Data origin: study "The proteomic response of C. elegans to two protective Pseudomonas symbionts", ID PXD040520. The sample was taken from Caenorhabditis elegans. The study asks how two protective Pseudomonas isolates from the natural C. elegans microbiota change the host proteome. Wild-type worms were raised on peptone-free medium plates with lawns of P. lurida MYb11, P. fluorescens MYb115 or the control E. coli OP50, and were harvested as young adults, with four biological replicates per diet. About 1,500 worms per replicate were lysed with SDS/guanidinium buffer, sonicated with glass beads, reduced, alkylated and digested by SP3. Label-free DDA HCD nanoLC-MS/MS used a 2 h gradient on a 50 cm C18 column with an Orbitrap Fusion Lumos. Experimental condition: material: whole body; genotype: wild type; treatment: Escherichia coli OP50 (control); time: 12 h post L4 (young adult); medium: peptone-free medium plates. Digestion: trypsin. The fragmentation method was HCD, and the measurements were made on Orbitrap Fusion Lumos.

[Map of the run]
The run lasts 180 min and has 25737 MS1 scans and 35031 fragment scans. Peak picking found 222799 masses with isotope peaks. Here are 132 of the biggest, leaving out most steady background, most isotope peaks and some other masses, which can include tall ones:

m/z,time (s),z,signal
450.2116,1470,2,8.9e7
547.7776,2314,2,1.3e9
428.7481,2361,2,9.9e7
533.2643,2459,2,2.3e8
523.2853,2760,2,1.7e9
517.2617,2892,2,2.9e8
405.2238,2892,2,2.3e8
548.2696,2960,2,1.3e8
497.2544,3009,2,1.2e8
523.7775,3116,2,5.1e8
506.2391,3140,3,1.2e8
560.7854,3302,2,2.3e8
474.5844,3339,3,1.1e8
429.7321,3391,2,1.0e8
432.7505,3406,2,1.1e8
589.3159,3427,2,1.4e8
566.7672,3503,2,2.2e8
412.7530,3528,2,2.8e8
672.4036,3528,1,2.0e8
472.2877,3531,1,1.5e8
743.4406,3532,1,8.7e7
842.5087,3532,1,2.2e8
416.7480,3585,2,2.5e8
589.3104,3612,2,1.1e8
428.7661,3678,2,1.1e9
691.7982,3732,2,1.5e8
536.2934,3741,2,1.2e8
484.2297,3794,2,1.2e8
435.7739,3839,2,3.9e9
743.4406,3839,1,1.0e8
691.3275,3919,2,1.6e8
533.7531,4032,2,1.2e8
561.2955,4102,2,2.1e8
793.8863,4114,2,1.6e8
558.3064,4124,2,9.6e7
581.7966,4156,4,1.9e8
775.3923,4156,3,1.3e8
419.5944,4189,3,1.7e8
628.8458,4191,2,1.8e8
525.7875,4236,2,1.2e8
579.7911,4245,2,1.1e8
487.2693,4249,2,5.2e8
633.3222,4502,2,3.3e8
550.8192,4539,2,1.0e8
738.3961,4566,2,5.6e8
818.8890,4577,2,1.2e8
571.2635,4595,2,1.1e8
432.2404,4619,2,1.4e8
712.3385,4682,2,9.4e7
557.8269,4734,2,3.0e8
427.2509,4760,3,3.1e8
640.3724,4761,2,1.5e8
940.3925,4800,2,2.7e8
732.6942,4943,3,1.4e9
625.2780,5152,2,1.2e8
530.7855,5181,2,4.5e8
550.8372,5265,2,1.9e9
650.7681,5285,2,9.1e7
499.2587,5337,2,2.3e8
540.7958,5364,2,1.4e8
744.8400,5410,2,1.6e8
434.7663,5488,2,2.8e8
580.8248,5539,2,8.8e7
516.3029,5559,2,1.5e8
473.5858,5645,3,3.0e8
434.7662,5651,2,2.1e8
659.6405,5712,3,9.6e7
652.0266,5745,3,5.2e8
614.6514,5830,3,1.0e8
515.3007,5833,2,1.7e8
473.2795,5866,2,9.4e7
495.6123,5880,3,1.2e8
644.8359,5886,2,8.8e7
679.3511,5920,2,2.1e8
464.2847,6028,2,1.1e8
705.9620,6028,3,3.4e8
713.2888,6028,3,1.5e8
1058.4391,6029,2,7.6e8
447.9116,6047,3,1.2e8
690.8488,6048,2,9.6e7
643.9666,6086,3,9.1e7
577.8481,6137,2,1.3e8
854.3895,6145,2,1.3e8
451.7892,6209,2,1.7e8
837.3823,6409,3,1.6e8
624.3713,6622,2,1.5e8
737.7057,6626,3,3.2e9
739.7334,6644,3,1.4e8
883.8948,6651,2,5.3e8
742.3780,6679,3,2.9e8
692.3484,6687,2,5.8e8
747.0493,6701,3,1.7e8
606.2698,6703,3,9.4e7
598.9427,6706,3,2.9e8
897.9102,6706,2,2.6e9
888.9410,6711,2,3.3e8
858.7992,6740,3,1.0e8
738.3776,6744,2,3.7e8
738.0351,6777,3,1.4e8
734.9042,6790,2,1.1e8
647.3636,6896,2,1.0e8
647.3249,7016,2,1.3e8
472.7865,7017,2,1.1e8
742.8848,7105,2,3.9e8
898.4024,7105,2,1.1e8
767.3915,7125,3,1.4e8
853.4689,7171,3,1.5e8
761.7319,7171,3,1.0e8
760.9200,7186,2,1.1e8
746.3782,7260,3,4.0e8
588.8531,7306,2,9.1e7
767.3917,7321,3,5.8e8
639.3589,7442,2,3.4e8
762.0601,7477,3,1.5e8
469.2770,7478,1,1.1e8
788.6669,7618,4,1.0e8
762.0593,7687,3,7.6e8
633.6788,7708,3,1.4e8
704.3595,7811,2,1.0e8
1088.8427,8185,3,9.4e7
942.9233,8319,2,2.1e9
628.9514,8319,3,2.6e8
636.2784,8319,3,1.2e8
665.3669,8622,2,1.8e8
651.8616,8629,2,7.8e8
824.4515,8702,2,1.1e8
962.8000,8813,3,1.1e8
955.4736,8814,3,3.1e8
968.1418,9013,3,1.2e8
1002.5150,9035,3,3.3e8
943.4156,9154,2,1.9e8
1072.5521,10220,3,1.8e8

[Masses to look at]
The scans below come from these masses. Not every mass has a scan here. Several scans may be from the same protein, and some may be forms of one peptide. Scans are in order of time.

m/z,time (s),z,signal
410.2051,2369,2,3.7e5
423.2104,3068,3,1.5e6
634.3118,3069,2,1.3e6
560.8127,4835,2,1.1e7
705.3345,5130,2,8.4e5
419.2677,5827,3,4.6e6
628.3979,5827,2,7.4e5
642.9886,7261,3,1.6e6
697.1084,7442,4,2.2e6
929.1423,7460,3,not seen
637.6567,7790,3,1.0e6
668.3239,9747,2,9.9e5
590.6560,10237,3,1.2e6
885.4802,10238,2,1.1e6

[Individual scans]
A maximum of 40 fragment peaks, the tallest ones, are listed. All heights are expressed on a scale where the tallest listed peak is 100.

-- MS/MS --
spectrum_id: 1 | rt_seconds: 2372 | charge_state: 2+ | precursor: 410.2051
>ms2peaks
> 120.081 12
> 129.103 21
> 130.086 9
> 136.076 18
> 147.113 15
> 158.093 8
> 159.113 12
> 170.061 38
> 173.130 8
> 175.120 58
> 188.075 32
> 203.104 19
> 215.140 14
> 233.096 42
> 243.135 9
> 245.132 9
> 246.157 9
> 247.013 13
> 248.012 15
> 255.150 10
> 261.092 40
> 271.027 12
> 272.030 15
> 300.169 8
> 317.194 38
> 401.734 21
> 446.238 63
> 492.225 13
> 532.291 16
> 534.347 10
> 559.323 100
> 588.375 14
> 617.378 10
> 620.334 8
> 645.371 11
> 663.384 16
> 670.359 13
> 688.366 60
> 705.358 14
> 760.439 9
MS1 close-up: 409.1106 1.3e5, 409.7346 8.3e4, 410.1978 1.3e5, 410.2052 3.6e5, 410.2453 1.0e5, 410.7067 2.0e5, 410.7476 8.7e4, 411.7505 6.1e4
Fragment annotation:
175.120 y1
246.157 y2
317.194 y3
446.238 y4
559.323 y5
688.366 y6
261.092 b2
158.093 y1-NH3
300.169 y3-NH3
670.359 y6-H2O
233.096 a2
215.140 int. EI-CO
243.135 int. EI
First choice: MEIEAAR - 99%
From: Short/branched chain specific acyl-CoA dehydrogenase, mitochondrial (acdh-3, O44549)

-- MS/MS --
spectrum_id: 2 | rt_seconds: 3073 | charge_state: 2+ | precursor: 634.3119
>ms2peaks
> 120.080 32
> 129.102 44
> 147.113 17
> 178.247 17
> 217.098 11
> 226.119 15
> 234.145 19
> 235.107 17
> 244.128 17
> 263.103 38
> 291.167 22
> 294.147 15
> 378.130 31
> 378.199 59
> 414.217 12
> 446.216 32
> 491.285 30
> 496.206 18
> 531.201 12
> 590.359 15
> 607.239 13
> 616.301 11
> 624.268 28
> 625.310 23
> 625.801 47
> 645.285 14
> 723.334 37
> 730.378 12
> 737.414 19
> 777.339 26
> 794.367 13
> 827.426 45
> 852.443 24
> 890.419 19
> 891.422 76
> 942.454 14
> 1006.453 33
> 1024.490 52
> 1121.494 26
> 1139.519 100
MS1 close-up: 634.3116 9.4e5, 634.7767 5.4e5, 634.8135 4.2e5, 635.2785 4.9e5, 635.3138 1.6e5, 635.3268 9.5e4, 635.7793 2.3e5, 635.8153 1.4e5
Fragment annotation:
147.113 y1
234.145 y2
291.167 y3
378.199 y4
491.285 y5
590.359 y6
737.414 y7
852.443 y8
1024.490 y10
1139.519 y11
244.128 b2
531.201 b5
777.339 b7
890.419 b8
1121.494 b11
129.102 y1-H2O
226.119 b2-H2O
625.310 precursor-H2O(2+)
625.801 precursor-NH3(2+)
235.107 int. DF-CO
263.103 int. DF
378.130 int. DDF
120.080 Imm-F
First choice: KDGDDFVISGSK - 99%
From: Short/branched chain specific acyl-CoA dehydrogenase, mitochondrial (acdh-3, O44549)

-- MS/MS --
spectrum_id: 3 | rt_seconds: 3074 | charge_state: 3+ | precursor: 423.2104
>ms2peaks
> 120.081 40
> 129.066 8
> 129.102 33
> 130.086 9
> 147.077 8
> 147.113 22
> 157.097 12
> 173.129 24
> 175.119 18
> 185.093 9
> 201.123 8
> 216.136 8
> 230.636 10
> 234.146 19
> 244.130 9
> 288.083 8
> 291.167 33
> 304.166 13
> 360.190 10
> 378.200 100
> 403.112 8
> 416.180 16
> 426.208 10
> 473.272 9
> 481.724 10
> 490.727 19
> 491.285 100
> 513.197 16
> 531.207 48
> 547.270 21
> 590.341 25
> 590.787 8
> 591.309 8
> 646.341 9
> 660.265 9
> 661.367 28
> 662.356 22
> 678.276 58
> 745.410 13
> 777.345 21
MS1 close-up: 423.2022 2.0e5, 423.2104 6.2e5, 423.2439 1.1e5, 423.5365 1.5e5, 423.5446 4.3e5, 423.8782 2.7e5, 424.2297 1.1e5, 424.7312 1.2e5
The same neutral mass as scan 2, in a different charge state and at about the same time. The peaks in common include scan 2's b2, b5, b7, y1, y2, y3, y4 and y5.
Fragment annotation:
147.113 y1
234.146 y2
291.167 y3
378.200 y4
491.285 y5
244.130 b2
416.180 b4
531.207 b5
678.276 b6
777.345 b7
129.102 y1-H2O
130.086 y1-NH3
360.190 y4-H2O
473.272 y5-H2O
513.197 b5-H2O
660.265 b6-H2O
216.136 a2
173.129 int. IS-CO
201.123 int. IS
288.083 int. DGD
403.112 int. DGDD
120.081 Imm-F
First choice: KDGDDFVISGSK - 99%
From: Short/branched chain specific acyl-CoA dehydrogenase, mitochondrial (acdh-3, O44549)

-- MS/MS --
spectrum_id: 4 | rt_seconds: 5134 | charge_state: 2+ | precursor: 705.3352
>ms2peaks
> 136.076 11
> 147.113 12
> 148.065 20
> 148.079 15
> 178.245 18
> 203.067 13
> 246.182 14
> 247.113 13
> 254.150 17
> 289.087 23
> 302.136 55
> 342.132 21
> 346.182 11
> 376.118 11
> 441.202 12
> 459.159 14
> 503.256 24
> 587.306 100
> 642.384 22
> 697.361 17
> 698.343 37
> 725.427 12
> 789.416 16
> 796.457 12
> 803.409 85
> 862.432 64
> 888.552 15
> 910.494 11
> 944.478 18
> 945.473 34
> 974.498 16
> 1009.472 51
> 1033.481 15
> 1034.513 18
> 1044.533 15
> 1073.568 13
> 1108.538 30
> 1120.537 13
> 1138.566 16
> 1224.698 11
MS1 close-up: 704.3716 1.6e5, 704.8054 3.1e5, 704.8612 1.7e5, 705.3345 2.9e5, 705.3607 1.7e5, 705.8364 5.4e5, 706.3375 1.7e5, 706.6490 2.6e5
Fragment annotation:
147.113 y1
246.182 y2
587.306 y5
862.432 y7
1009.472 y8
1108.538 y9
203.067 b2
302.136 b3
697.361 y6-H2O
698.343 y6-NH3
945.473 y8-CH4SO
1044.533 y9-CH4SO
247.113 int. VM(ox)
342.132 int. PDE
346.182 int. VVM(ox)
441.202 int. PDEV
First choice: SDVVM(ox)FQPDEVK - 99%
From: Up-regulated in Daf-2 domain-containing protein (pud-1.2, G5EET8)

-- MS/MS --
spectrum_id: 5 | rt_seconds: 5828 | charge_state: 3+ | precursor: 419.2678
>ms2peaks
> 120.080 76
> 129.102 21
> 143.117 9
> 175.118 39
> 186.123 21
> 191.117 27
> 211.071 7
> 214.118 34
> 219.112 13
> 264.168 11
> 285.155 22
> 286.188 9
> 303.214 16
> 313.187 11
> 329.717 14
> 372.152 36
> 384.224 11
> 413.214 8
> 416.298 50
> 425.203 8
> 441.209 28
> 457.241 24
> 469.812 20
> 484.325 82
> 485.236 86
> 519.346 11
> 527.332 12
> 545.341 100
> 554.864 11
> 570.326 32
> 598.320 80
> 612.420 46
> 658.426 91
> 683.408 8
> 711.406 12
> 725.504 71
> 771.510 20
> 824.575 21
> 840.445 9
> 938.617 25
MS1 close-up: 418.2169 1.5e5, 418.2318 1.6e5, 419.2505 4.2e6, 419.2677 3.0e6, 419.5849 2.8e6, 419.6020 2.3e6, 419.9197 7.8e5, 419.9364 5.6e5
Fragment annotation:
175.118 y1
484.325 y4
612.420 y5
725.504 y6
824.575 y7
938.617 y8
469.812 y8(2+)
519.346 y9(2+)
554.864 y10(2+)
219.112 b2
191.117 a2
285.155 int. AVN
313.187 int. VNV
384.224 int. AVNV
120.080 Imm-F
First choice: FAVNVIKPLVR - 99%
From: Short/branched chain specific acyl-CoA dehydrogenase, mitochondrial (acdh-3, O44549)

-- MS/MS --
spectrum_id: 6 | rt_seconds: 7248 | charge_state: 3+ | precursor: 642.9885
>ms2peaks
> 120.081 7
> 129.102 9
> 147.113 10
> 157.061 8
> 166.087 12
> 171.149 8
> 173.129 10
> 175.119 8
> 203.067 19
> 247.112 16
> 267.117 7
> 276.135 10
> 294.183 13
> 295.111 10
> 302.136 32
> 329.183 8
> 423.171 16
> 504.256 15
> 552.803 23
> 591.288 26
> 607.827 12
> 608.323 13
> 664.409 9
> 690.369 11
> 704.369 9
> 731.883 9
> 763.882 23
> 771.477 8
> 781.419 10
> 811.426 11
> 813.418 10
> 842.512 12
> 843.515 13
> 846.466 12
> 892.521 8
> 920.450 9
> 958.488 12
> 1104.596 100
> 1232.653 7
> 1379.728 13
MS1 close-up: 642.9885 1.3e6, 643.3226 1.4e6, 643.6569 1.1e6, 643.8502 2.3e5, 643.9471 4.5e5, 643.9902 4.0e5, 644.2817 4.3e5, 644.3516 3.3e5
Relative to scan 4, this peptide measures about 517.29 Da heavier. Shared peaks include scan 4's b2, b3 and y1. Shifted by that mass: that scan's y5 to 1104.596 (y9 here), y7 to 1379.728 (y11 here).
Fragment annotation:
147.113 y1
294.183 y2
664.409 y5
892.521 y7
1104.596 y9
552.803 y9(2+)
1232.653 y10
1379.728 y11
690.369 y11(2+)
763.882 y12(2+)
813.418 y13(2+)
203.067 b2
302.136 b3
129.102 y1-H2O
607.827 y10-H2O(2+)
608.323 y10-NH3(2+)
731.883 y12-CH4SO(2+)
781.419 y13-CH4SO(2+)
247.112 int. VM(ox)
267.117 int. M(ox)F-CO
276.135 int. FQ
295.111 int. M(ox)F
423.171 int. M(ox)FQ
120.081 Imm-F
First choice: SDVVM(ox)FQPDEVKEIFK - 99%
From: Up-regulated in Daf-2 domain-containing protein (pud-1.2, G5EET8)

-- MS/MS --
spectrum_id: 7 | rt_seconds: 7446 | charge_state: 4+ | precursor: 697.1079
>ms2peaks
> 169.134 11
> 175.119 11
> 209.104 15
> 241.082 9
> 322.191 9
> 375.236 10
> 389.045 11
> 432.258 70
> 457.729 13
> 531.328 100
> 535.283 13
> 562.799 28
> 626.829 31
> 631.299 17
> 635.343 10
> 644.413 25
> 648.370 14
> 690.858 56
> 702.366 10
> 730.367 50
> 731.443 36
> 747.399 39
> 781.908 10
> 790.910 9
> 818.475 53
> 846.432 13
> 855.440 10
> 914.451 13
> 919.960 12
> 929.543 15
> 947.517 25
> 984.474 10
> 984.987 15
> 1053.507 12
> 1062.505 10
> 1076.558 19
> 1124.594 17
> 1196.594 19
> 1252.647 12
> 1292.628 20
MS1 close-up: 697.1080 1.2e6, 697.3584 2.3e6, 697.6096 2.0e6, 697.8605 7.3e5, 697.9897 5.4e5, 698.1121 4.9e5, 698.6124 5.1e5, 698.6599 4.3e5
Fragment annotation:
175.119 y1
375.236 y3
432.258 y4
531.328 y5
644.413 y6
731.443 y7
818.475 y8
947.517 y9
1076.558 y10
1292.628 y12
209.104 b2
322.191 b3
631.299 b6
730.367 b7
914.451 b9
457.729 b9(2+)
1124.594 b11
562.799 b11(2+)
1252.647 b12
626.829 b12(2+)
690.858 b13(2+)
747.399 b14(2+)
790.910 b15(2+)
855.440 b16(2+)
919.960 b17(2+)
984.474 b18(2+)
781.908 b15-H2O(2+)
846.432 b16-H2O(2+)
1062.505 b20-H2O(2+)
702.366 a7
First choice: AHIDGHVPSPLQQLSEEESSIVGTVR - 99%
From: Short/branched chain specific acyl-CoA dehydrogenase, mitochondrial (acdh-3, O44549)

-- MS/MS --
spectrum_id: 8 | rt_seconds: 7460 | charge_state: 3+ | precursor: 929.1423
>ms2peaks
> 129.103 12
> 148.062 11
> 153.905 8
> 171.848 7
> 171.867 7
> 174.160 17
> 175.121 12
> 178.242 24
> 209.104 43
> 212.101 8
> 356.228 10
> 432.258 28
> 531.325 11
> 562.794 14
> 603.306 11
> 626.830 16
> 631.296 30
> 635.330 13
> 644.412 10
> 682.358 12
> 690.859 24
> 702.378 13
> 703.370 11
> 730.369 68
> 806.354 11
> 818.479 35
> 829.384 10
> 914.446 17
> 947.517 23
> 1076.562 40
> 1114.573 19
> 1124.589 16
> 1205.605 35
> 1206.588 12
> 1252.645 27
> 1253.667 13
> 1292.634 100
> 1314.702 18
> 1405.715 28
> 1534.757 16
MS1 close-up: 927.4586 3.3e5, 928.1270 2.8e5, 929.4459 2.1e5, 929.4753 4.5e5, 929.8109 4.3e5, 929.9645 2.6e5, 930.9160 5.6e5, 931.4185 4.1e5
The same neutral mass as scan 7, in a different charge state and at about the same time. The peaks in common include that scan's y1, y4, y5, y6, y8, y9, y10 and y12.
Fragment annotation:
175.121 y1
432.258 y4
531.325 y5
644.412 y6
818.479 y8
947.517 y9
1076.562 y10
1205.605 y11
603.306 y11(2+)
1292.634 y12
1405.715 y13
703.370 y13(2+)
209.104 b2
631.296 b6
730.369 b7
914.446 b9
1124.589 b11
562.794 b11(2+)
1252.645 b12
626.830 b12(2+)
690.859 b13(2+)
First choice: AHIDGHVPSPLQQLSEEESSIVGTVR - 99%
From: Short/branched chain specific acyl-CoA dehydrogenase, mitochondrial (acdh-3, O44549)

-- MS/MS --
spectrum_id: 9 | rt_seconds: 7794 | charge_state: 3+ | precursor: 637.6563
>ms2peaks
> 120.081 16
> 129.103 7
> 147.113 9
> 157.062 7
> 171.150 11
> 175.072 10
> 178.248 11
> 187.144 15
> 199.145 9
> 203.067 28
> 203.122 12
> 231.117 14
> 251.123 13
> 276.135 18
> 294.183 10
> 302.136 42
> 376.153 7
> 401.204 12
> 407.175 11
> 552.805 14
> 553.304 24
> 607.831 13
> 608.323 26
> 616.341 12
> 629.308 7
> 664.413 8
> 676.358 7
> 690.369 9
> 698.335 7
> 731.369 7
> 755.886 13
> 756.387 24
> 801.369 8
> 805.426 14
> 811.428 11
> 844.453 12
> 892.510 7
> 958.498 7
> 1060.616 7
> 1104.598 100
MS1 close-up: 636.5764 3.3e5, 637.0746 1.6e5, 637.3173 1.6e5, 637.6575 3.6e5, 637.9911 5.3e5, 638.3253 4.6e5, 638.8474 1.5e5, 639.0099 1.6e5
Against scan 6, the neutral mass is about 16.00 Da lighter. The peaks in common include scan 6's b3, y1, y2, y5, y7, y9, y9(2+) and y11(2+). Shifted by that mass, divided by the ion's charge: that scan's y12(2+) to 755.886, y13(2+) to 805.426.
Fragment annotation:
147.113 y1
294.183 y2
664.413 y5
892.510 y7
1104.598 y9
552.805 y9(2+)
690.369 y11(2+)
755.886 y12(2+)
805.426 y13(2+)
203.067 b2
302.136 b3
401.204 b4
129.103 y1-H2O
607.831 y10-H2O(2+)
608.323 y10-NH3(2+)
175.072 a2
171.150 int. VV-CO
199.145 int. VV
203.122 int. VM-CO
231.117 int. VM
276.135 int. FQ
407.175 int. MFQ
698.335 int. PDEVKE
120.081 Imm-F
First choice: SDVVMFQPDEVKEIFK - 99%
From: Up-regulated in Daf-2 domain-containing protein (pud-1.2, G5EET8)

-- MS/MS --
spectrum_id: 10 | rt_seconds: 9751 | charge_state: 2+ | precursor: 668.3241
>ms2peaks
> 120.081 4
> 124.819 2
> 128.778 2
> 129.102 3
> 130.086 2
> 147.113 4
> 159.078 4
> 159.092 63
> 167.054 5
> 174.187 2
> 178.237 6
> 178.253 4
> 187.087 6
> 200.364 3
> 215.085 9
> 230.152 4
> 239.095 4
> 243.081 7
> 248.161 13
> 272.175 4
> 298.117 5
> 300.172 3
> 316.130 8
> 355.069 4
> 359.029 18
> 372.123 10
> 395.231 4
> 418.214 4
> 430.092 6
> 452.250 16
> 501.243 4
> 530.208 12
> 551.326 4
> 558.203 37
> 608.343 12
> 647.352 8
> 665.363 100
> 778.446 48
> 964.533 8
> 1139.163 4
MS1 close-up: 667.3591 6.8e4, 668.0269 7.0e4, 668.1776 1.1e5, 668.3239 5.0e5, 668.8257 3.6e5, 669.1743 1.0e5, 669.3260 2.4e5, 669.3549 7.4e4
Fragment annotation:
147.113 y1
248.161 y2
395.231 y3
452.250 y4
551.326 y5
608.343 y6
665.363 y7
778.446 y8
964.533 y9
243.081 b2
372.123 b3
558.203 b4
129.102 y1-H2O
130.086 y1-NH3
230.152 y2-H2O
647.352 y7-H2O
215.085 a2
530.208 a4
272.175 int. WL-CO
298.117 int. EW-H2O
300.172 int. WL
316.130 int. EW
120.081 Imm-F
159.092 Imm-W
First choice: C(pyrocam)VEWLGGVGFTK - 75%
From: Short/branched chain specific acyl-CoA dehydrogenase, mitochondrial (acdh-3, O44549), if the peptide is right

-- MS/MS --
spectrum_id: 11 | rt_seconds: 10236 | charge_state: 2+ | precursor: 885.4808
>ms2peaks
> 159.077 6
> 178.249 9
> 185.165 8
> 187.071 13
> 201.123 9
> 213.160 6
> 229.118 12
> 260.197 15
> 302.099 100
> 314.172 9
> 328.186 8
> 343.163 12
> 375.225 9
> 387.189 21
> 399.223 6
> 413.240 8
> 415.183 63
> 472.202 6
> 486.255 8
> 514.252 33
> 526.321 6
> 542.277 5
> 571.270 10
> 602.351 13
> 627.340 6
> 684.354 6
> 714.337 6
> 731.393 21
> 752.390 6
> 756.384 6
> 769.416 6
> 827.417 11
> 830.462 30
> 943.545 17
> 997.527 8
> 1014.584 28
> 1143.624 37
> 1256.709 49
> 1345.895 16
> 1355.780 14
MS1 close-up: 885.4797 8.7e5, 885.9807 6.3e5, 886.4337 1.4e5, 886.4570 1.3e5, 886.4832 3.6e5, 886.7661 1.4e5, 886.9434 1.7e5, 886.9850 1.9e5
Fragment annotation:
260.197 y2
375.225 y3
602.351 y5
731.393 y6
830.462 y7
943.545 y8
1014.584 y9
1143.624 y10
1256.709 y11
1355.780 y12
187.071 b2
302.099 b3
415.183 b4
514.252 b5
627.340 b6
756.384 b7
827.417 b8
159.077 a2
387.189 a4
486.255 a5
185.165 int. LV-CO
201.123 int. DL-CO
213.160 int. LV
229.118 int. DL
314.172 int. IEA
328.186 int. DLV
343.163 int. VEN
399.223 int. ADLV
413.240 int. VIEA
472.202 int. ENID
First choice: DADLVIEAIVENIDIK - 99%
From: Probable 3-hydroxyacyl-CoA dehydrogenase B0272.3 (B0272.3, P41938)

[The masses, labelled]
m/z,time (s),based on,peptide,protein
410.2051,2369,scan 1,MEIEAAR,acdh-3
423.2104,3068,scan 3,KDGDDFVISGSK,acdh-3
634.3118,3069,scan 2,KDGDDFVISGSK,acdh-3
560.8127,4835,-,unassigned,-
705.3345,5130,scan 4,SDVVM(ox)FQPDEVK,pud-1.2
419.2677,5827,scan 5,FAVNVIKPLVR,acdh-3
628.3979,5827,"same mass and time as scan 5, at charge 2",FAVNVIKPLVR,acdh-3
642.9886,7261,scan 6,SDVVM(ox)FQPDEVKEIFK,pud-1.2
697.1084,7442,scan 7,AHIDGHVPSPLQQLSEEESSIVGTVR,acdh-3
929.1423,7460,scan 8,AHIDGHVPSPLQQLSEEESSIVGTVR,acdh-3
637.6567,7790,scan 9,SDVVMFQPDEVKEIFK,pud-1.2
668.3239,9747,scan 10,C(pyrocam)VEWLGGVGFTK (uncertain),"acdh-3, if the peptide is right"
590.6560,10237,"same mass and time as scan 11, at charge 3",DADLVIEAIVENIDIK,B0272.3
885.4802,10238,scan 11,DADLVIEAIVENIDIK,B0272.3

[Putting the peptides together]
- Scans 1, 2, 3, 5, 7 and 8: 4 peptides of Short/branched chain specific acyl-CoA dehydrogenase, mitochondrial (acdh-3, O44549). These scans cover residues 27-52, 54-64, 177-188 and 324-330 of its 419 residues. Scan 10 may belong here too.
- Scans 4, 6 and 9: 2 peptides of Up-regulated in Daf-2 domain-containing protein (pud-1.2, G5EET8). These scans cover residues 43-58 of its 151 residues.